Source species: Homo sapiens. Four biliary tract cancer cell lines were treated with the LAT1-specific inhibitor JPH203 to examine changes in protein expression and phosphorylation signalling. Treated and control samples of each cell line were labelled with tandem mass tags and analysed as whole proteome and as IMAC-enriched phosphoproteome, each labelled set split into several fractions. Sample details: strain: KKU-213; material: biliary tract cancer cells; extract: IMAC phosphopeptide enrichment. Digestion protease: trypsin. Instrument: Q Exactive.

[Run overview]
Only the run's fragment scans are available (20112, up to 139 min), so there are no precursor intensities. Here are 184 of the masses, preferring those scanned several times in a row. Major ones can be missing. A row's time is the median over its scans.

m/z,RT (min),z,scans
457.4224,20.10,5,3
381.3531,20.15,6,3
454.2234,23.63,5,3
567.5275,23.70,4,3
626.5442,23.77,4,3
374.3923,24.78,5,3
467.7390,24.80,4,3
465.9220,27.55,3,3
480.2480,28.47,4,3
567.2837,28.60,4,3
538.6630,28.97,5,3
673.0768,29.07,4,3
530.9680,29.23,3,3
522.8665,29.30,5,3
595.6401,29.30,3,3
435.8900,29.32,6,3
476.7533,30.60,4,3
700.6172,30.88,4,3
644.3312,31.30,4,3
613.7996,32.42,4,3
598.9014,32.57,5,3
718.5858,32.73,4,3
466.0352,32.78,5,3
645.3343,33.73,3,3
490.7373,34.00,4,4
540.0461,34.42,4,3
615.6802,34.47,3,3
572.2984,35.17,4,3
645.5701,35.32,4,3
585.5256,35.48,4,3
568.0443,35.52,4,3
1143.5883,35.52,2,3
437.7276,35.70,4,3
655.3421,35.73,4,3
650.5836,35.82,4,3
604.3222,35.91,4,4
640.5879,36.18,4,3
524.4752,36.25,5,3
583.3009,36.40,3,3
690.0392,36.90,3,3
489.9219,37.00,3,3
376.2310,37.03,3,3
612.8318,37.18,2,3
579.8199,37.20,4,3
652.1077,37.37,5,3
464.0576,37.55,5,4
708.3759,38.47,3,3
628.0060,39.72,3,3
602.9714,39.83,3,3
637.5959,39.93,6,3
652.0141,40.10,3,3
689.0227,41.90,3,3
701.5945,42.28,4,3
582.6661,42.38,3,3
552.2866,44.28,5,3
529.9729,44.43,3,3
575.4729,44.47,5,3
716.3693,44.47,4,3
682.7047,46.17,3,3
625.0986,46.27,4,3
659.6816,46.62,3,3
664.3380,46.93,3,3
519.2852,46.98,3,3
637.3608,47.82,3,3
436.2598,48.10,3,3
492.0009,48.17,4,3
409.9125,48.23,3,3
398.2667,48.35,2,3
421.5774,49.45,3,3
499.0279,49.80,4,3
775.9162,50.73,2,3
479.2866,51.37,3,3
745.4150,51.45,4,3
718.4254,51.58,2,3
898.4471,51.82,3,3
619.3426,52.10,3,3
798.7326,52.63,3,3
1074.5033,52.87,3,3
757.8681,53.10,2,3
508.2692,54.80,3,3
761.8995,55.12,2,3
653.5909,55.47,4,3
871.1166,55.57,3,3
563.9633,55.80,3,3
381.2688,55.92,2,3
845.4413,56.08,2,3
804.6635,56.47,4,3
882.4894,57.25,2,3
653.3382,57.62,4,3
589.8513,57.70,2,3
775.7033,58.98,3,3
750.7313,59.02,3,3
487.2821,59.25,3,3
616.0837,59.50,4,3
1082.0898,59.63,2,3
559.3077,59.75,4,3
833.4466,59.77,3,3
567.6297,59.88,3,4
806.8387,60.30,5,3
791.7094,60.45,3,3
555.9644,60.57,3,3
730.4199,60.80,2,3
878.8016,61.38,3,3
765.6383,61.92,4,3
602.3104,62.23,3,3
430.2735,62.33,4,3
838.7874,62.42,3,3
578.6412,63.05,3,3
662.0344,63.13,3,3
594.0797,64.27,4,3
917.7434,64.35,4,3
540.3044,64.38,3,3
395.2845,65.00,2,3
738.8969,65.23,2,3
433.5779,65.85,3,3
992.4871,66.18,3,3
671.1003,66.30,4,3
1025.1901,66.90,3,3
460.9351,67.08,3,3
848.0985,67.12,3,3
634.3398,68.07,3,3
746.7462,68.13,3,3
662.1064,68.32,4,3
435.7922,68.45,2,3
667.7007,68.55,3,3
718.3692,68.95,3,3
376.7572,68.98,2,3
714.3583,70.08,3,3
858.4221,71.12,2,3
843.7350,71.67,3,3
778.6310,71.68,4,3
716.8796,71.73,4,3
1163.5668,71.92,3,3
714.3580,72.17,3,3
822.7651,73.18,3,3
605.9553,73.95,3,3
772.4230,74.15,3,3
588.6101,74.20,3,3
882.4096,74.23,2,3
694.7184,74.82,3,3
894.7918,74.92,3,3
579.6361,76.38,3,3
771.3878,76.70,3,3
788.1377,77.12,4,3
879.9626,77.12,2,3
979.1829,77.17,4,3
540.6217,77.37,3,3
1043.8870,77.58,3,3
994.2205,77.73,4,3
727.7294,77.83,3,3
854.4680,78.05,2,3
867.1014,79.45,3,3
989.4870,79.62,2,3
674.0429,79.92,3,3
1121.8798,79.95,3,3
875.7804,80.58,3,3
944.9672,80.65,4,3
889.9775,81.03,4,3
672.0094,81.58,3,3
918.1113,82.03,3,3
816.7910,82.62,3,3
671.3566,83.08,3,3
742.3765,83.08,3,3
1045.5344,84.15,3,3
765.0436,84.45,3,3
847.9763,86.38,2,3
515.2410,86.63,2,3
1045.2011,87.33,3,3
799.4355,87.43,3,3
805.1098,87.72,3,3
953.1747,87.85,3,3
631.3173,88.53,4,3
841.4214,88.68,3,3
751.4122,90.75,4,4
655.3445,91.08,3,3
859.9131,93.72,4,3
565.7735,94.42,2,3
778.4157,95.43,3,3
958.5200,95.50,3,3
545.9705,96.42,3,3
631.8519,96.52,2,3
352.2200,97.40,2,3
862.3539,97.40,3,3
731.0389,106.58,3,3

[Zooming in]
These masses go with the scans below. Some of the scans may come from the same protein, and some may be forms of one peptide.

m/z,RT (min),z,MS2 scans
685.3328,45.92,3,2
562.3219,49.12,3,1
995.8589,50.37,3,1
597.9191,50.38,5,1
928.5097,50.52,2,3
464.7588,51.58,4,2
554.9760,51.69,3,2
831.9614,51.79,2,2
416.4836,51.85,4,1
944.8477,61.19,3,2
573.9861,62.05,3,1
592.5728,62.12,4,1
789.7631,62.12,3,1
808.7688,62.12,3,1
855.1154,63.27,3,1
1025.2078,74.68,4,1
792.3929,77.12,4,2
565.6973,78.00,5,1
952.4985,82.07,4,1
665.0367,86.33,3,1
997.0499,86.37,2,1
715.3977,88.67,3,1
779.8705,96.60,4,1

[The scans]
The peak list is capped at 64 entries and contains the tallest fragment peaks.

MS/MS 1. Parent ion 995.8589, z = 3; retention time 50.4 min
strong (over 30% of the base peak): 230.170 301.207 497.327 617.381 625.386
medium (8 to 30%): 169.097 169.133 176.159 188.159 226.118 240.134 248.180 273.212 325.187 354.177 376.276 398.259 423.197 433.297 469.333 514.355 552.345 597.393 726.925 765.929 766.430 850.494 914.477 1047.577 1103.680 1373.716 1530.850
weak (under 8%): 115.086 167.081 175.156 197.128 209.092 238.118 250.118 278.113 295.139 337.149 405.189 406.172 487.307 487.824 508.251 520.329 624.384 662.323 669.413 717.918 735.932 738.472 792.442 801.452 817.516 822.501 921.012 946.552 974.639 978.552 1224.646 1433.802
Fragment assignments:
m/z 169.10: int(PA)
m/z 169.13: int(PV-28)
m/z 197.13: int(PV)
m/z 226.12: int(QP)
m/z 230.17: whole tag
m/z 240.13: int(PAA)
m/z 273.21: a1
m/z 301.21: b1
m/z 325.19: int(PVQ)
m/z 354.18: int(QPQ)
m/z 376.28: y1
m/z 398.26: b2
m/z 433.30: y2
m/z 469.33: a3
m/z 487.31: int(EK[TMT6plex])
m/z 487.82: y5^2
m/z 497.33: b3
m/z 520.33: y3
m/z 552.35: y6^2
m/z 597.39: a4
m/z 617.38: y4
m/z 625.39: b4
m/z 765.93: y11^2
m/z 766.43: y11^2+i
m/z 792.44: y12-18^2
m/z 801.45: y12^2
m/z 822.50: a6
m/z 850.49: b6
m/z 921.01: y15^2
m/z 974.64: y5
m/z 978.55: b7
m/z 1047.58: b8-98
m/z 1103.68: y6
m/z 1433.80: y10
m/z 1530.85: y11
Shortlist:
1. [TMT6plex]-APVQPQQS[Phospho]PAAAPGGTDEK[TMT6plex]PSGK[TMT6plex]	99%
Protein: 26S proteasome non-ATPase regulatory subunit 2 (PSMD2, Q13200)

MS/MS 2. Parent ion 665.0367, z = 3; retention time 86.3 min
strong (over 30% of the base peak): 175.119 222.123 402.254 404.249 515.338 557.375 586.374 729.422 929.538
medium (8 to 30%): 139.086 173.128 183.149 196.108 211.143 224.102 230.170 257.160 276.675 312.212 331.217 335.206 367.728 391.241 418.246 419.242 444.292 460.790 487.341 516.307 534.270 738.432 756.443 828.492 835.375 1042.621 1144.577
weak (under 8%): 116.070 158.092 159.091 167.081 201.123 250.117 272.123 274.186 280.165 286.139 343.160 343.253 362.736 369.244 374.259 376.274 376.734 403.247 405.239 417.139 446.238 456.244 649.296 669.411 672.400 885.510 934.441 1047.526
Fragment assignments:
m/z 158.09: y1-17
m/z 173.13: int(TV-28)
m/z 175.12: y1
m/z 183.15: int(PI-28)
m/z 201.12: int(TV)
m/z 211.14: int(PI)
m/z 230.17: whole tag
m/z 257.16: y2-17
m/z 272.12: int(VGD)
m/z 274.19: y2
m/z 286.14: int(GDL)
m/z 331.22: b1
m/z 343.16: int(GDLG)
m/z 374.26: a2
m/z 402.25: b2
m/z 444.29: y4
m/z 487.34: a3
m/z 515.34: b3
m/z 557.38: y5
m/z 586.37: b4
m/z 669.41: b5-18
m/z 672.40: y6
m/z 729.42: y7
m/z 756.44: b6-98
m/z 828.49: y8
m/z 929.54: y9
m/z 1042.62: y10
Shortlist:
1. [TMT6plex]-TALATS[Phospho]PITVGDLGIVR	60%
2. [TMT6plex]-TALAT[Phospho]SPITVGDLGIVR	40%
Localization is not certain.
Protein: Probable splicing factor YJU2B (YJU2B, P13994)

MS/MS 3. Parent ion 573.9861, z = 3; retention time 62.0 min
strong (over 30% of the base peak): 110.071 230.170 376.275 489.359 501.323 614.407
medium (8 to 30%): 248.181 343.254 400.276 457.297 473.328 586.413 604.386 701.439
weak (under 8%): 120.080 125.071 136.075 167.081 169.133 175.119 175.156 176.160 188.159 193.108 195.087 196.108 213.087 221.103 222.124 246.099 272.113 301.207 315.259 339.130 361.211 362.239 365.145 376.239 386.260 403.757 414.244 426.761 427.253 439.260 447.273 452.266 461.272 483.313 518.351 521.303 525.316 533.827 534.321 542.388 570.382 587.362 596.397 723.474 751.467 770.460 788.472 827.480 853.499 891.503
Fragment assignments:
m/z 110.07: imm H
m/z 213.09: int(PD)
m/z 230.17: whole tag
m/z 315.26: a1
m/z 343.25: b1
m/z 376.24: b5^2
m/z 376.28: y1
m/z 400.28: b2
m/z 426.76: b6^2
m/z 461.27: b7-98^2
m/z 473.33: a3
m/z 483.31: b3-18
m/z 489.36: y2
m/z 501.32: b3
m/z 586.41: a4
m/z 587.36: y3-17
m/z 596.40: b4-18
m/z 604.39: y3
m/z 614.41: b4
m/z 701.44: y4
m/z 723.47: a5
m/z 751.47: b5
m/z 770.46: y5-98
Shortlist:
1. [TMT6plex]-IGTLHTS[Phospho]PDLK[TMT6plex]	75%
2. [TMT6plex]-IGTLHT[Phospho]SPDLK[TMT6plex]	20%
Localization is not certain.
Protein: BLOC-2 complex member HPS5 (HPS5, Q9UPZ3)

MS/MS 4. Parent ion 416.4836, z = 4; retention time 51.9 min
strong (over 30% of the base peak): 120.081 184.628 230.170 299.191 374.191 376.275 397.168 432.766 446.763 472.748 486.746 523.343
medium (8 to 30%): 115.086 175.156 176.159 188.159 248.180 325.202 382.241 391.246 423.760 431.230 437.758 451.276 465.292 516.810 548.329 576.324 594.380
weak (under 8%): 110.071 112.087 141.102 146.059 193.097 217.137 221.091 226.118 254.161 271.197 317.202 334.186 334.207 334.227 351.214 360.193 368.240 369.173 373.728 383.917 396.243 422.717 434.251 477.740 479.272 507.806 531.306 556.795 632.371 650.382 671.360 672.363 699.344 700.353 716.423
Fragment assignments:
m/z 112.09: imm R-17
m/z 120.08: imm F
m/z 226.12: int(PQ)
m/z 230.17: whole tag
m/z 254.16: int(PR)
m/z 325.20: b4-98^2
m/z 351.21: int(PPR)
m/z 369.17: a1
m/z 373.73: b5-98^2
m/z 374.19: b4^2
m/z 376.28: y1
m/z 396.24: b2-98
m/z 397.17: b1
m/z 422.72: b5^2
m/z 437.76: b6-98^2
m/z 477.74: b6-18^2
m/z 479.27: int(PRPQ)
m/z 486.75: b6^2
m/z 523.34: y2
m/z 576.32: int(PPRPQ)
m/z 594.38: y3
Shortlist:
1. [TMT6plex]-S[Phospho]PPRPQPAFK[TMT6plex]	99%
Protein: Reticulon-4 (RTN4, Q9NQC3)

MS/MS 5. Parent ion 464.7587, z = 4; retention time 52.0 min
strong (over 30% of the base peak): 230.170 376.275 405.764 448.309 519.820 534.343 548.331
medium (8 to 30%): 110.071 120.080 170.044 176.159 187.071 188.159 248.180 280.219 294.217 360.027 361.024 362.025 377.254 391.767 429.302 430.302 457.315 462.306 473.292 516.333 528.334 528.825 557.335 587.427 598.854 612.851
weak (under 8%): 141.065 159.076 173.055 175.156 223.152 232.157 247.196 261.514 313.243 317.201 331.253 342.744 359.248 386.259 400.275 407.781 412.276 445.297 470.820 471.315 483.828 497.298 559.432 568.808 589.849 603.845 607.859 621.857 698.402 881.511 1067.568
Fragment assignments:
m/z 159.08: int(GE-28)
m/z 173.06: int(N[Deamidated]G)
m/z 187.07: int(GE)
m/z 223.15: y2-98^2
m/z 230.17: whole tag
m/z 294.22: b1^2
m/z 342.74: b2^2
m/z 359.25: y1-17
m/z 376.28: y1
m/z 377.25: b3-18^2
m/z 386.26: b3^2
m/z 405.76: b4-18^2
m/z 445.30: y2-98
m/z 462.31: b5-18^2
m/z 471.32: b5^2
m/z 516.33: y3-98
m/z 519.82: b6-18^2
m/z 528.83: b6^2
m/z 548.33: b7-18^2
m/z 557.34: b7^2
m/z 559.43: a1
m/z 587.43: b1
m/z 612.85: b8-18^2
m/z 621.86: b8^2
Shortlist:
1. [TMT6plex]-K[TMT6plex]PSGLN[Deamidated]GEAS[Phospho]K[TMT6plex]	85%
Protein: CD44 antigen (CD44, P16070)

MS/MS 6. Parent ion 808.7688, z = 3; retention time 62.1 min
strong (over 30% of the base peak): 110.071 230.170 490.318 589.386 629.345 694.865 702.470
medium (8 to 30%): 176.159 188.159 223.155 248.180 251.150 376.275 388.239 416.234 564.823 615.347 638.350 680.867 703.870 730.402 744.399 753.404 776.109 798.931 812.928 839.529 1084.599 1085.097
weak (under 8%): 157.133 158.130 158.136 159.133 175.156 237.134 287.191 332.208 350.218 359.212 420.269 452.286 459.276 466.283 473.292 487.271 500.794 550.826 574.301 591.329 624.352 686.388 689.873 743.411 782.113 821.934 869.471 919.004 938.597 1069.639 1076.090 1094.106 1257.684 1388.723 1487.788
Fragment assignments:
m/z 110.07: imm H
m/z 223.16: int(HL-28)
m/z 230.17: whole tag
m/z 237.13: int(VH)
m/z 251.15: int(HL)
m/z 287.19: b1
m/z 350.22: int(VHL)
m/z 376.28: y1
m/z 388.24: a2
m/z 416.23: b2
m/z 420.27: y5^2
m/z 459.28: a3
m/z 466.28: b5^2
m/z 473.29: y2-17
m/z 487.27: b3
m/z 490.32: y2
m/z 500.79: b6-98^2
m/z 564.82: b7-98^2
m/z 574.30: b4
m/z 589.39: y3
m/z 591.33: y8-17^2
m/z 629.35: b8-98^2
m/z 694.87: b9-98^2
m/z 702.47: y4
m/z 744.40: b10-98^2
m/z 776.11: p-98^3
m/z 812.93: b11-98^2
m/z 839.53: y5
m/z 869.47: b12-98^2
m/z 919.00: b13-98^2
m/z 938.60: y6
m/z 1069.64: y7
m/z 1257.68: b8-98
m/z 1388.72: b9-98
m/z 1487.79: b10-98
Shortlist:
1. [TMT6plex]-GEASK[TMT6plex]S[Phospho]QEMVHLVNK[TMT6plex]	98%
Protein: CD44 antigen (CD44, P16070)

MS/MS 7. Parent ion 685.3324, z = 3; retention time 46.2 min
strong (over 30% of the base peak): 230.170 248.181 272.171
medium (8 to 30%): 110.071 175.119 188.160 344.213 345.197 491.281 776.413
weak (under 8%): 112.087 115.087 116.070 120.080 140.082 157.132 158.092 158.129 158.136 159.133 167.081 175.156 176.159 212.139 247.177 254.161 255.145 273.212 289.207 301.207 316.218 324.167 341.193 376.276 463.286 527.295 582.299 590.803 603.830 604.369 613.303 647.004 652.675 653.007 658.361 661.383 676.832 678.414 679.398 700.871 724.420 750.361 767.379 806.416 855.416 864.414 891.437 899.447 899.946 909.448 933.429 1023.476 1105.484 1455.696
Fragment assignments: no assignments
Shortlist: unassigned

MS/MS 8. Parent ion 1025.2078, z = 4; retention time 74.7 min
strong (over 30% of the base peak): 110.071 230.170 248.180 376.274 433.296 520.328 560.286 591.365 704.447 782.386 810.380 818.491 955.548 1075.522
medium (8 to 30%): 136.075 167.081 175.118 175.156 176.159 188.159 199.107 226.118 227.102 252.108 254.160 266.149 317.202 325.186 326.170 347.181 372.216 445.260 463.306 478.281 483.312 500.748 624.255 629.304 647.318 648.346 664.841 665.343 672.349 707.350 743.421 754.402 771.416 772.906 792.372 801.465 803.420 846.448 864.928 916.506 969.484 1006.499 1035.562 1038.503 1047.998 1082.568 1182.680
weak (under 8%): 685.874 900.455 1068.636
Fragment assignments:
m/z 110.07: imm H
m/z 136.08: imm Y
m/z 230.17: whole tag
m/z 252.11: int(HN)
m/z 254.16: int(PR)
m/z 317.20: b1
m/z 376.27: y1
m/z 433.30: y2
m/z 445.26: b2
m/z 478.28: y7^2
m/z 520.33: y3
m/z 560.29: b3
m/z 591.37: y4
m/z 624.26: int(PSHGMN)
m/z 629.30: b4-18
m/z 647.32: b4
m/z 664.84: b10-98^2
m/z 665.34: b10-98^2+i
m/z 685.87: y11^2
m/z 704.45: y5
m/z 754.40: y12^2
m/z 782.39: a5
m/z 792.37: b5-18
m/z 801.47: y6-17
m/z 810.38: b5
m/z 818.49: y6
m/z 846.45: y14^2
m/z 955.55: y7
m/z 1006.50: b7
m/z 1068.64: y8
m/z 1075.52: b8-98
m/z 1182.68: y9
Shortlist:
1. [TMT6plex]-SQDSYPVS[Phospho]PRPFSS[Phospho]PSMS[Phospho]PSHGMNIHNLASGK[TMT6plex]	50%
2. [TMT6plex]-SQDSYPVS[Phospho]PRPFSS[Phospho]PS[Phospho]MSPSHGMNIHNLASGK[TMT6plex]	10%
3. [TMT6plex]-SQDSYPVS[Phospho]PRPFS[Phospho]SPSMS[Phospho]PSHGMNIHNLASGK[TMT6plex]	10%
4. [TMT6plex]-SQDSYPVS[Phospho]PRPFS[Phospho]S[Phospho]PSMSPSHGMNIHNLASGK[TMT6plex]	10%
Localization is not certain.
Protein: Ran-binding protein 9 (RANBP9, Q96S59), if the peptide is right

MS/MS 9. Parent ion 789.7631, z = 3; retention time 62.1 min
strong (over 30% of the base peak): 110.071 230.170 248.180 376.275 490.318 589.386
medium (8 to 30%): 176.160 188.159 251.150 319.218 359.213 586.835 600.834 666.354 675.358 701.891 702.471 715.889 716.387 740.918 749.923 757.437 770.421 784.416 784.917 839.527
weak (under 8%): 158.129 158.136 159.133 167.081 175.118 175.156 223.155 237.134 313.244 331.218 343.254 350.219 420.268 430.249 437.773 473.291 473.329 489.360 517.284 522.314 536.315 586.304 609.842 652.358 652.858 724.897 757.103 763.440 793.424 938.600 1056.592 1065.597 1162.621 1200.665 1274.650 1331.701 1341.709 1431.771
Compared with scan 6, the neutral mass is about 57.02 Da lighter. Recurring here: scan 6's y1, y2, y3, y4, y5, y5^2 and y6. Moved by the same mass, divided by the ion's charge: that scan's b2 to 359.21 (b1 here), b3 to 430.25 (b2 here), b4 to 517.28 (b3 here), b5^2 to 437.77 (b4^2 here).
Fragment assignments:
m/z 110.07: imm H
m/z 223.16: int(HL-28)
m/z 230.17: whole tag
m/z 237.13: int(VH)
m/z 251.15: int(HL)
m/z 331.22: a1
m/z 350.22: int(VHL)
m/z 359.21: b1
m/z 376.28: y1
m/z 420.27: y5^2
m/z 430.25: b2
m/z 437.77: b4^2
m/z 473.29: y2-17
m/z 490.32: y2
m/z 517.28: b3
m/z 536.32: b6-98^2
m/z 589.39: y3
m/z 600.83: b7-98^2
m/z 666.35: b8-98^2
m/z 702.47: y4
m/z 715.89: b9-98^2
m/z 716.39: b9-98^2+i
m/z 757.10: p-98^3
m/z 784.42: b10-98^2
m/z 784.92: b10-98^2+i
m/z 839.53: y5
m/z 938.60: y6
m/z 1200.67: b7-98
m/z 1331.70: b8-98
Shortlist:
1. [TMT6plex]-EASK[TMT6plex]S[Phospho]QEMVHLVNK[TMT6plex]	98%
Protein: CD44 antigen (CD44, P16070)

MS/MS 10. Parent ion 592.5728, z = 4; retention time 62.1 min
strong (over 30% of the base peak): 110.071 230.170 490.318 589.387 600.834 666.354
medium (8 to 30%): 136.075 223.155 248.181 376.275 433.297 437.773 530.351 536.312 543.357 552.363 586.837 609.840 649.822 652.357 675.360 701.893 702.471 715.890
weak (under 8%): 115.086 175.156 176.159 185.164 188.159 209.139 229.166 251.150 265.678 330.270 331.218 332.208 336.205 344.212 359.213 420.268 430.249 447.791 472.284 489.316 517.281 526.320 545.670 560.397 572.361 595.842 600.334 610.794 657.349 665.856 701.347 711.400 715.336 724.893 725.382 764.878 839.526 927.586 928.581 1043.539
The same neutral mass as scan 9, at another charge and at about the same time. Shared peaks include that scan's b3, b4^2, y1, y2, y3, y4, y5 and y5^2.
Fragment assignments:
m/z 110.07: imm H
m/z 223.16: int(HL-28)
m/z 230.17: whole tag
m/z 251.15: int(HL)
m/z 331.22: a1
m/z 359.21: b1
m/z 376.28: y1
m/z 420.27: y5^2
m/z 430.25: b2
m/z 437.77: b4^2
m/z 472.28: b5-98^2
m/z 490.32: y2
m/z 517.28: b3
m/z 536.31: b6-98^2
m/z 572.36: y3-17
m/z 589.39: y3
m/z 600.83: b7-98^2
m/z 649.82: b7^2
m/z 666.35: b8-98^2
m/z 702.47: y4
m/z 715.34: b8^2
m/z 715.89: b9-98^2
m/z 764.88: b9^2
m/z 839.53: y5
Shortlist:
1. [TMT6plex]-EASK[TMT6plex]S[Phospho]QEMVHLVNK[TMT6plex]	98%
Protein: CD44 antigen (CD44, P16070)

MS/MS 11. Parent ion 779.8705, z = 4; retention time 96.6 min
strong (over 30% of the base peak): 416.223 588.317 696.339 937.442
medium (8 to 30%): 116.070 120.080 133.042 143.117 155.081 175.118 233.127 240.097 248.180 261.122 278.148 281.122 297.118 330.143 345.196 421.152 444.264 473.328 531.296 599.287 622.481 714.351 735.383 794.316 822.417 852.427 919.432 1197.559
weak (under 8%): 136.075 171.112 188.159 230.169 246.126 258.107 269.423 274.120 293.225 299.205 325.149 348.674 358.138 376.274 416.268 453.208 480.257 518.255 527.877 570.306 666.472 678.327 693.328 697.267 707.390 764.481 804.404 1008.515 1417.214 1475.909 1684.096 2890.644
Fragment assignments:
m/z 120.08: imm F
m/z 133.04: imm C(cam)
m/z 136.08: imm Y
m/z 143.12: int(LG-28)
m/z 155.08: int(PG)
m/z 171.11: int(LG)
m/z 175.12: y1
m/z 230.17: whole tag
m/z 233.13: int(PY-28)
m/z 240.10: int(EQ-18)
m/z 246.13: int(C[Carbamidomethyl]L-28)
m/z 258.11: int(EQ)
m/z 261.12: int(PY)
m/z 274.12: int(C[Carbamidomethyl]L)
m/z 345.20: b1
m/z 348.67: y8-98^2
m/z 416.22: y4
m/z 416.27: a2
m/z 421.15: int(PYC[Carbamidomethyl])
m/z 444.26: b2
m/z 531.30: b3
m/z 570.31: b4-18
m/z 588.32: b4
m/z 599.29: y7-98
m/z 696.34: y8-98
m/z 697.27: y7
m/z 707.39: a5
m/z 735.38: b5
m/z 794.32: y8
m/z 804.40: b6-18
m/z 822.42: b6
m/z 852.43: y10-98
m/z 919.43: b7-18
m/z 937.44: b7
m/z 1008.52: y12-98
m/z 1197.56: b9
Shortlist:
1. [TMT6plex]-DVSGFSDPYC[Carbamidomethyl]LLGIEQGVGVPGGS[Phospho]PGSR	99%
Protein: Protein unc-13 homolog D (UNC13D, Q70J99)

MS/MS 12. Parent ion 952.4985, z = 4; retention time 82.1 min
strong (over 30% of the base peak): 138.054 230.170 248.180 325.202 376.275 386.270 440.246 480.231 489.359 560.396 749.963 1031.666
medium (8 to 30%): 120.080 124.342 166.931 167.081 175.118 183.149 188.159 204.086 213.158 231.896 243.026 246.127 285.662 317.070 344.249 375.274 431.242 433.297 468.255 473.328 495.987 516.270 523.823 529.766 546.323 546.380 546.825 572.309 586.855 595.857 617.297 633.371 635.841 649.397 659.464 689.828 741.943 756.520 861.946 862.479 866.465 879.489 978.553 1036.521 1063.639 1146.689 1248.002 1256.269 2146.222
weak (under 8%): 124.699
Fragment assignments:
m/z 230.17: whole tag
m/z 325.20: b4-98^2
m/z 376.28: y1
m/z 386.27: b1
m/z 431.24: b6-98^2
m/z 480.23: b6^2
m/z 489.36: y2
m/z 529.77: b7^2
m/z 560.40: y3
m/z 586.86: b9-98^2
m/z 635.84: b9^2
m/z 649.40: b4-98
m/z 659.46: y4
m/z 1031.67: y8
Shortlist:
1. [TMT6plex]-RPPS[Phospho]PDVIVLSDNEQPSS[Phospho]PRVNGLTTVALK[TMT6plex] as its M+2 isotope	35%
2. [TMT6plex]-RPPSPDVIVLS[Phospho]DNEQPS[Phospho]SPRVN[Deamidated]GLTTVALK[TMT6plex] as its M+1 isotope	20%
3. [TMT6plex]-RPPS[Phospho]PDVIVLSDNEQPS[Phospho]SPRVNGLTTVALK[TMT6plex] as its M+2 isotope	10%
4. [TMT6plex]-RPPS[Phospho]PDVIVLS[Phospho]DNEQPSSPRVNGLTTVALK[TMT6plex] as its M+2 isotope	10%
Protein: Transcriptional repressor p66-alpha (GATAD2A, Q86YP4), if the peptide is right

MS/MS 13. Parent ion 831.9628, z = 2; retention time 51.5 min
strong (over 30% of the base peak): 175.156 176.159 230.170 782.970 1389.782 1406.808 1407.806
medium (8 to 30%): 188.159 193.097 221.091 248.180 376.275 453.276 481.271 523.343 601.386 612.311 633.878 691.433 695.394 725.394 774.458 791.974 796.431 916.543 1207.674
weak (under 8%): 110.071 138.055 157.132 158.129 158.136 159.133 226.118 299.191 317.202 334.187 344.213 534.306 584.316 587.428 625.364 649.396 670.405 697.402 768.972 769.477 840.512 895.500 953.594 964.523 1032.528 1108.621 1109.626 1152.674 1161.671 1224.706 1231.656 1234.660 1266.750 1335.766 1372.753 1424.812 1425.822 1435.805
Fragment assignments:
m/z 230.17: whole tag
m/z 376.28: y1
m/z 523.34: y2
m/z 625.36: y9-17^2
m/z 633.88: y9^2
m/z 649.40: b4-98
m/z 691.43: y4
m/z 782.97: p-98^2
m/z 916.54: y6
m/z 1152.67: y8-17
m/z 1266.75: y9
Shortlist:
1. [TMT6plex]-S[Phospho]PPRPQPAFK[TMT6plex]	99%
Protein: Reticulon-4 (RTN4, Q9NQC3)

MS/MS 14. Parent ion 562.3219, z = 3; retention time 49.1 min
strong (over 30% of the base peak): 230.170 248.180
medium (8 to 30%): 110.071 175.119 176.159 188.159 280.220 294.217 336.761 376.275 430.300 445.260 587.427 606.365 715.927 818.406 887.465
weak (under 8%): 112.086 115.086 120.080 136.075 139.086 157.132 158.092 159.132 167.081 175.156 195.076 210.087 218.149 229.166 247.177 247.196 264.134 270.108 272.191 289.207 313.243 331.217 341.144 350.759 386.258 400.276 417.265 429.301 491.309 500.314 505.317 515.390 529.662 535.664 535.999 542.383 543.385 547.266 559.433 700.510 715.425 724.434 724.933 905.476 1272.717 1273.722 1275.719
Fragment assignments:
m/z 230.17: whole tag
m/z 294.22: b1^2
m/z 350.76: b2^2
m/z 376.28: y1
m/z 491.31: b5-98^2
m/z 505.32: y2
m/z 529.66: p-98^3
m/z 559.43: a1
m/z 587.43: b1
m/z 606.37: y3
m/z 700.51: b2
m/z 887.47: y6-98
Shortlist:
1. [TMT6plex]-K[TMT6plex]LPS[Phospho]DTEK[TMT6plex]	98%
Protein: Reticulon-4 (RTN4, Q9NQC3)

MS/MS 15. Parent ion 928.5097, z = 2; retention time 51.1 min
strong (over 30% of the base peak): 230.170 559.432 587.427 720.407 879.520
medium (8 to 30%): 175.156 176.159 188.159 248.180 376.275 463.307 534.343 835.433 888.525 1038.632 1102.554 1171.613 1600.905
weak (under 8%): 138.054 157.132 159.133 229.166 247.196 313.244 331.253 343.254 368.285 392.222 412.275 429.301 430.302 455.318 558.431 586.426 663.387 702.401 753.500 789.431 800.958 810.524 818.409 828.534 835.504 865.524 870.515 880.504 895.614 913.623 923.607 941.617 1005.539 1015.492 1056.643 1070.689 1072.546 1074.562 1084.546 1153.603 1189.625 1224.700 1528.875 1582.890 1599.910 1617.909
Fragment assignments:
m/z 230.17: whole tag
m/z 376.28: y1
m/z 463.31: y2
m/z 534.34: y3
m/z 559.43: a1
m/z 587.43: b1
m/z 663.39: y4
m/z 702.40: y5-18
m/z 720.41: y5
m/z 753.50: b3-98
m/z 810.52: b4-98
m/z 818.41: y6-17
m/z 835.43: y6
m/z 879.52: p-98^2
m/z 923.61: b5-98
m/z 1005.54: y8
m/z 1038.63: b6-98
m/z 1074.56: y9-98
m/z 1171.61: y10-98
m/z 1224.70: b8-98
Shortlist:
1. [TMT6plex]-K[TMT6plex]PS[Phospho]GLN[Deamidated]GEASK[TMT6plex]	90%
Protein: CD44 antigen (CD44, P16070)

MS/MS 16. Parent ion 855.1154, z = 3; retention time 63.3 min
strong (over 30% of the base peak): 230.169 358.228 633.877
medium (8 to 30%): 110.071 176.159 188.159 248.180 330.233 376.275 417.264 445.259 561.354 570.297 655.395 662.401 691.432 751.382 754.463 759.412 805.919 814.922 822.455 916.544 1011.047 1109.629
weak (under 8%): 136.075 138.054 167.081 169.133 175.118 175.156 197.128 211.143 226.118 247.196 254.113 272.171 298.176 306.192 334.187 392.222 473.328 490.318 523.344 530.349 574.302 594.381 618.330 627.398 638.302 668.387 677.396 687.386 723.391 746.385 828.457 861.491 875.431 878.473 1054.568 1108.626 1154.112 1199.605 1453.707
Compared with scan 13, the neutral mass is about 900.41 Da heavier. The peaks in common include scan 13's y1, y2, y4, y6 and y9^2.
Fragment assignments:
m/z 230.17: whole tag
m/z 298.18: int(SPL)
m/z 330.23: a1
m/z 358.23: b1
m/z 376.28: y1
m/z 417.26: a2
m/z 445.26: b2
m/z 523.34: y2
m/z 594.38: y3
m/z 627.40: a4
m/z 633.88: y9^2
m/z 655.40: b4
m/z 668.39: y10-98^2
m/z 691.43: y4
m/z 754.46: b5
m/z 822.46: p-98^3
m/z 916.54: y6
m/z 1011.05: y17-98^2
m/z 1054.57: y18-98^2
m/z 1199.61: b10-98
Shortlist:
1. [TMT6plex]-QSPLVSSSDS[Phospho]PPRPQPAFK[TMT6plex]	55%
2. [TMT6plex]-QSPLVS[Phospho]SSDSPPRPQPAFK[TMT6plex]	20%
3. [TMT6plex]-QSPLVSS[Phospho]SDSPPRPQPAFK[TMT6plex]	15%
4. [TMT6plex]-QSPLVSSS[Phospho]DSPPRPQPAFK[TMT6plex]	10%
Localization is not certain.
Protein: Reticulon-4 (RTN4, Q9NQC3)

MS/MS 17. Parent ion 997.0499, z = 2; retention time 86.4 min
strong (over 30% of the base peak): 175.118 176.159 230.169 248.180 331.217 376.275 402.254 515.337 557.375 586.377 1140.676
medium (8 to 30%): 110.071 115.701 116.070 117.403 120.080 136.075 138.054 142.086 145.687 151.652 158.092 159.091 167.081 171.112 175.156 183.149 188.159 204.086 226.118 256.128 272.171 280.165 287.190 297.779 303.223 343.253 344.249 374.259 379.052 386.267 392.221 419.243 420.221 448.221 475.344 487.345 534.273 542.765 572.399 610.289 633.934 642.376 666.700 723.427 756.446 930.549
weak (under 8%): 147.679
Fragment assignments:
m/z 158.09: y1-17
m/z 175.12: y1
m/z 230.17: whole tag
m/z 303.22: a1
m/z 331.22: b1
m/z 374.26: a2
m/z 402.25: b2
m/z 487.35: a3
m/z 515.34: b3
m/z 557.38: y5
m/z 586.38: b4
m/z 756.45: b6-98
Shortlist:
1. [TMT6plex]-TALATS[Phospho]PITVGDLGIVR	50%
2. [TMT6plex]-TALAT[Phospho]SPITVGDLGIVR	35%
Localization is not certain.
Protein: Probable splicing factor YJU2B (YJU2B, P13994)

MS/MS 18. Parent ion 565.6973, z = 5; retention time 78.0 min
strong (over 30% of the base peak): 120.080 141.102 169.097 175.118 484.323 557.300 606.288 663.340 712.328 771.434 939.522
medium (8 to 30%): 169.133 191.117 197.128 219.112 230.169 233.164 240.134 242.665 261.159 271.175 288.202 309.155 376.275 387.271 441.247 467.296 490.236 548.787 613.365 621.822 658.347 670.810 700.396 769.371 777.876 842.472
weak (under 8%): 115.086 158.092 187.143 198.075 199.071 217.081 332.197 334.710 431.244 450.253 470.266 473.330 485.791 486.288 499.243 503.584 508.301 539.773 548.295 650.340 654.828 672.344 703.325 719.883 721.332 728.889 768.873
Fragment assignments:
m/z 120.08: imm F
m/z 141.10: int(PA-28)
m/z 158.09: y1-17
m/z 169.10: int(PA)
m/z 169.13: int(PV-28)
m/z 175.12: y1
m/z 191.12: int(FA-28)
m/z 197.13: int(PV)
m/z 199.07: int(SE-18)
m/z 217.08: int(SE)
m/z 219.11: int(FA)
m/z 230.17: whole tag
m/z 233.16: int(LF-28)
m/z 240.13: int(PAA)
m/z 242.67: y4^2
m/z 261.16: int(LF)
m/z 271.18: y2-17
m/z 288.20: y2
m/z 332.20: int(LFA)
m/z 334.71: b4-98^2
m/z 387.27: y3
m/z 450.25: b7-98^2
m/z 467.30: y4-17
m/z 470.27: y9^2
m/z 484.32: y4
m/z 490.24: b7-18^2
m/z 499.24: b7^2
m/z 539.77: b8-18^2
m/z 557.30: b9-98^2
m/z 606.29: b9^2
m/z 613.37: y5
m/z 621.82: b10-98^2
m/z 670.81: b10^2
m/z 672.34: b11-98^2
m/z 700.40: y6
m/z 712.33: b11-18^2
m/z 721.33: b11^2
m/z 728.89: b12-98^2
m/z 768.87: b12-18^2
m/z 769.37: b12-18^2+i
m/z 771.43: y7
m/z 777.88: b12^2
m/z 842.47: y8
m/z 939.52: y9
Shortlist:
1. [TMT6plex]-RRGS[Phospho]SGSVDETLFALPAASEPVIR	75%
2. [TMT6plex]-RRGSS[Phospho]GSVDETLFALPAASEPVIR	15%
3. [TMT6plex]-RRGSSGS[Phospho]VDETLFALPAASEPVIR	10%
Localization is not certain.
Protein: Reticulon-4 (RTN4, Q9NQC3)

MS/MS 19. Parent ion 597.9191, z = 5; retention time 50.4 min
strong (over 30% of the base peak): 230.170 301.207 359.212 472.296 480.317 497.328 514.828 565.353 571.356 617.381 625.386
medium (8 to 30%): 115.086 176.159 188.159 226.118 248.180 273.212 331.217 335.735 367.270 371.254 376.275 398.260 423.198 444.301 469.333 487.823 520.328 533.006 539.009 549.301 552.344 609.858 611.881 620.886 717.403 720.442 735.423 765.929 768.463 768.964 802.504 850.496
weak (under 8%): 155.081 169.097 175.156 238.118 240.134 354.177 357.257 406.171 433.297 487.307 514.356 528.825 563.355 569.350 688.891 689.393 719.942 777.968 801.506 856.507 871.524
The same neutral mass as scan 1, at another charge and at about the same time. Shared peaks include that scan's b6, y1, y2, y3, y4, y5^2, y6^2 and y11^2.
Fragment assignments:
m/z 226.12: int(APG)
m/z 230.17: whole tag
m/z 240.13: int(PAA)
m/z 273.21: a1
m/z 301.21: b1
m/z 354.18: int(QPQ)
m/z 376.28: y1
m/z 398.26: b2
m/z 433.30: y2
m/z 469.33: a3
m/z 487.82: y5^2
m/z 497.33: b3
m/z 520.33: y3
m/z 552.34: y6^2
m/z 609.86: y7^2
m/z 617.38: y4
m/z 625.39: b4
m/z 688.89: y9^2
m/z 689.39: y9^2+i
m/z 717.40: y10^2
m/z 765.93: y11^2
m/z 850.50: b6
Shortlist:
1. [TMT6plex]-APVQPQQS[Phospho]PAAAPGGTDEK[TMT6plex]PSGK[TMT6plex]	99%
Protein: 26S proteasome non-ATPase regulatory subunit 2 (PSMD2, Q13200)

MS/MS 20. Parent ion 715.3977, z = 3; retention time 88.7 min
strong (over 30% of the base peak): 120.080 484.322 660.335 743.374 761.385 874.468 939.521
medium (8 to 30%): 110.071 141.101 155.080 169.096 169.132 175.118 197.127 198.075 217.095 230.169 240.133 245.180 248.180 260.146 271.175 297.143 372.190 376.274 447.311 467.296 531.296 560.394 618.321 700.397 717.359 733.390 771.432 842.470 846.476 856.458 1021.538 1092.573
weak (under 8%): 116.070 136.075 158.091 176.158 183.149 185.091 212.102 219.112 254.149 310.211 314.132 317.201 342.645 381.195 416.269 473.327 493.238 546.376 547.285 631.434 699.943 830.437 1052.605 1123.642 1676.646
Fragment assignments:
m/z 120.08: imm F
m/z 141.10: int(PA-28)
m/z 158.09: y1-17
m/z 169.10: int(PA)
m/z 169.13: int(PV-28)
m/z 175.12: y1
m/z 197.13: int(PV)
m/z 219.11: int(FA)
m/z 230.17: whole tag
m/z 240.13: int(PAA)
m/z 271.18: y2-17
m/z 310.21: int(PVI)
m/z 314.13: int(SEP)
m/z 317.20: b1
m/z 416.27: b2
m/z 467.30: y4-17
m/z 484.32: y4
m/z 531.30: b3
m/z 660.34: b4
m/z 700.40: y6
m/z 733.39: a5
m/z 743.37: b5-18
m/z 761.39: b5
m/z 771.43: y7
m/z 842.47: y8
m/z 846.48: a6
m/z 856.46: b6-18
m/z 874.47: b6
m/z 939.52: y9
m/z 1021.54: b7
m/z 1052.61: y10
m/z 1092.57: b8
m/z 1123.64: y11
Shortlist:
1. [TMT6plex]-SVDETLFALPAASEPVIR	99%
Protein: Reticulon-4 (RTN4, Q9NQC3)

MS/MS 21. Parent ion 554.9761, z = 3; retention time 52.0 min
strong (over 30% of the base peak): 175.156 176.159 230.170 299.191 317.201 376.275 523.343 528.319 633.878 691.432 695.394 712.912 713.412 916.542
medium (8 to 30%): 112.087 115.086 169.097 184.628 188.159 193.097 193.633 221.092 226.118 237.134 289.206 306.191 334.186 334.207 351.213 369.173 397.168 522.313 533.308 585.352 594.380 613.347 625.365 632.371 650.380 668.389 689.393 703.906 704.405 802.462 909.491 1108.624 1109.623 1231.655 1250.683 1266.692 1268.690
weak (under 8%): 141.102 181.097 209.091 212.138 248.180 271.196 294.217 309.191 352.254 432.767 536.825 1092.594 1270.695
The same neutral mass as scan 4, at another charge and at about the same time. The peaks in common include scan 4's b1, y1, y2 and y3.
Fragment assignments:
m/z 112.09: imm R-17
m/z 230.17: whole tag
m/z 351.21: int(PPR)
m/z 369.17: a1
m/z 376.28: y1
m/z 397.17: b1
m/z 522.31: p-98^3
m/z 523.34: y2
m/z 536.83: y7^2
m/z 585.35: y8^2
m/z 594.38: y3
m/z 625.37: y9-17^2
m/z 633.88: y9^2
m/z 691.43: y4
m/z 802.46: y5-17
m/z 916.54: y6
Shortlist:
1. [TMT6plex]-S[Phospho]PPRPQPAFK[TMT6plex]	99%
Protein: Reticulon-4 (RTN4, Q9NQC3)

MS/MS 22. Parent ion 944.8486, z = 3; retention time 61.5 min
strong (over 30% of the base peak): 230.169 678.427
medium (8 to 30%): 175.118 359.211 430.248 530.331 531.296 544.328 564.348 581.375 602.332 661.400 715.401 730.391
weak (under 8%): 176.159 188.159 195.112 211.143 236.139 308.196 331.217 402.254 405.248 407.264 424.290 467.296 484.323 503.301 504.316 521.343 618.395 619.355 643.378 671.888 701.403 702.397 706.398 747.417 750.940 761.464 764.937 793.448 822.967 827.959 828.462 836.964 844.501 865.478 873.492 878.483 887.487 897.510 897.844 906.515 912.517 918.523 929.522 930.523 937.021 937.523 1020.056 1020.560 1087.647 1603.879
Fragment assignments:
m/z 175.12: y1
m/z 195.11: int(PP)
m/z 211.14: int(PL)
m/z 230.17: whole tag
m/z 308.20: int(PPL)
m/z 331.22: a1
m/z 359.21: b1
m/z 402.25: a2
m/z 405.25: int(PPPL)
m/z 407.26: int(PPLV)
m/z 430.25: b2
m/z 467.30: y4-17
m/z 484.32: y4
m/z 503.30: a3
m/z 504.32: int(PPPLV)
m/z 531.30: b3
m/z 544.33: b6^2
m/z 564.35: y5-17
m/z 581.38: y5
m/z 602.33: b4
m/z 643.38: b8^2
m/z 661.40: y6-17
m/z 671.89: b9^2
m/z 678.43: y6
m/z 702.40: a5
m/z 706.40: b10-18^2
m/z 715.40: b10^2
m/z 730.39: b5
m/z 761.46: y7-98
m/z 764.94: b11^2
m/z 793.45: b12^2
m/z 827.96: b13-18^2
m/z 828.46: b13-18^2+i
m/z 836.96: b13^2
m/z 878.48: b14-18^2
m/z 887.49: b14^2
m/z 937.02: b15^2
m/z 937.52: b15^2+i
m/z 1087.65: b6
Shortlist:
1. [TMT6plex]-EATAQK[TMT6plex]PTGSVGSTVTT[Phospho]PPPLVR	85%
2. [TMT6plex]-EATAQK[TMT6plex]PTGSVGSTVT[Phospho]TPPPLVR	10%
Localization is not certain.
Protein: Transcriptional repressor p66-alpha (GATAD2A, Q86YP4)

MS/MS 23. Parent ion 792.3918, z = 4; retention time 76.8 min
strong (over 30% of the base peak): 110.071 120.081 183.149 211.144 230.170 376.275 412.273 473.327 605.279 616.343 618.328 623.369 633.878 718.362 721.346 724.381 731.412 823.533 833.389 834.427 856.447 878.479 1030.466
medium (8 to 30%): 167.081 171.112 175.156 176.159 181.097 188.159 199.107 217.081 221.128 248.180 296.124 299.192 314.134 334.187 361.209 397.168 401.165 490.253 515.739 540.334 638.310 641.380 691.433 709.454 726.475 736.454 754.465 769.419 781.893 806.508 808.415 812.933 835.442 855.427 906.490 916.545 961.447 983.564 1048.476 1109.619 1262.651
Against scan 13, this peptide measures about 1503.63 Da heavier. The peaks in common include that scan's y1, y4, y6 and y9^2.
Fragment assignments:
m/z 120.08: imm F
m/z 230.17: whole tag
m/z 361.21: b1
m/z 376.28: y1
m/z 490.25: b2
m/z 605.28: b3
m/z 633.88: y9^2
m/z 691.43: y4
m/z 718.36: b4
m/z 769.42: y12-98^2
m/z 812.93: y13-98^2
m/z 833.39: b5
m/z 856.45: y14-98^2
m/z 916.55: y6
m/z 961.45: b6
m/z 1030.47: b7-18
m/z 1048.48: b7
Shortlist:
1. [TMT6plex]-MEDLDQSPLVSSSDS[Phospho]PPRPQPAFK[TMT6plex]	75%
2. [TMT6plex]-MEDLDQSPLVSSS[Phospho]DSPPRPQPAFK[TMT6plex]	20%
Localization is not certain.
Protein: Reticulon-4 (RTN4, Q9NQC3)

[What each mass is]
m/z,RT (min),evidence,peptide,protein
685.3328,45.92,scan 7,unlabelled,-
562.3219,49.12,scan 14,[TMT6plex]-K[TMT6plex]LPS[Phospho]DTEK[TMT6plex],RTN4
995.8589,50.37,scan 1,[TMT6plex]-APVQPQQS[Phospho]PAAAPGGTDEK[TMT6plex]PSGK[TMT6plex],PSMD2
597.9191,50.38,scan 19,[TMT6plex]-APVQPQQS[Phospho]PAAAPGGTDEK[TMT6plex]PSGK[TMT6plex],PSMD2
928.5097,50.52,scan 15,[TMT6plex]-K[TMT6plex]PS[Phospho]GLN[Deamidated]GEASK[TMT6plex],CD44
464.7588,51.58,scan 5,[TMT6plex]-K[TMT6plex]PSGLN[Deamidated]GEAS[Phospho]K[TMT6plex],CD44
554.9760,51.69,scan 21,[TMT6plex]-S[Phospho]PPRPQPAFK[TMT6plex],RTN4
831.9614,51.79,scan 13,[TMT6plex]-S[Phospho]PPRPQPAFK[TMT6plex],RTN4
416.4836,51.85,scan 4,[TMT6plex]-S[Phospho]PPRPQPAFK[TMT6plex],RTN4
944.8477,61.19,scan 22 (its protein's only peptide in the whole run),[TMT6plex]-EATAQK[TMT6plex]PTGSVGSTVTT[Phospho]PPPLVR (site uncertain),GATAD2A (rests on one peptide)
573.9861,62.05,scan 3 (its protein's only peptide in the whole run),[TMT6plex]-IGTLHTS[Phospho]PDLK[TMT6plex] (site uncertain),HPS5 (rests on one peptide)
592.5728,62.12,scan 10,[TMT6plex]-EASK[TMT6plex]S[Phospho]QEMVHLVNK[TMT6plex],CD44
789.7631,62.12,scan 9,[TMT6plex]-EASK[TMT6plex]S[Phospho]QEMVHLVNK[TMT6plex],CD44
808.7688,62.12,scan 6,[TMT6plex]-GEASK[TMT6plex]S[Phospho]QEMVHLVNK[TMT6plex],CD44
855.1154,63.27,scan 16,[TMT6plex]-QSPLVSSSDS[Phospho]PPRPQPAFK[TMT6plex] (site uncertain),RTN4
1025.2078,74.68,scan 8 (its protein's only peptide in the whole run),[TMT6plex]-SQDSYPVS[Phospho]PRPFSS[Phospho]PSMS[Phospho]PSHGMNIHNLASGK[TMT6plex] (uncertain),"RANBP9, if the peptide is right (rests on one peptide)"
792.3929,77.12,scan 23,[TMT6plex]-MEDLDQSPLVSSSDS[Phospho]PPRPQPAFK[TMT6plex] (site uncertain),RTN4
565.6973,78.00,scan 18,[TMT6plex]-RRGS[Phospho]SGSVDETLFALPAASEPVIR (site uncertain),RTN4
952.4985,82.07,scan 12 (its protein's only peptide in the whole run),[TMT6plex]-RPPS[Phospho]PDVIVLSDNEQPSS[Phospho]PRVNGLTTVALK[TMT6plex] as its M+2 isotope (only a guess),"GATAD2A, if the peptide is right (rests on one peptide)"
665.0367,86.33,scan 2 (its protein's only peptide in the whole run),[TMT6plex]-TALATS[Phospho]PITVGDLGIVR (site uncertain),YJU2B (rests on one peptide)
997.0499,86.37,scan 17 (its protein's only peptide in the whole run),[TMT6plex]-TALATS[Phospho]PITVGDLGIVR (site uncertain),YJU2B (rests on one peptide)
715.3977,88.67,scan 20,[TMT6plex]-SVDETLFALPAASEPVIR,RTN4
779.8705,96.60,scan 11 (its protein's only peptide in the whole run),[TMT6plex]-DVSGFSDPYC[Carbamidomethyl]LLGIEQGVGVPGGS[Phospho]PGSR,UNC13D (rests on one peptide)

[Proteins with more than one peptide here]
- Scans 4, 13, 14, 16, 18, 20, 21 and 23: 6 peptides of Reticulon-4 (RTN4, Q9NQC3). These scans cover residues 1-24, 178-201 and 980-987 of its 1192 residues.
- Scans 5, 6, 9, 10 and 15: 3 peptides of CD44 antigen (CD44, P16070). These scans cover residues 695-715 of its 742 residues.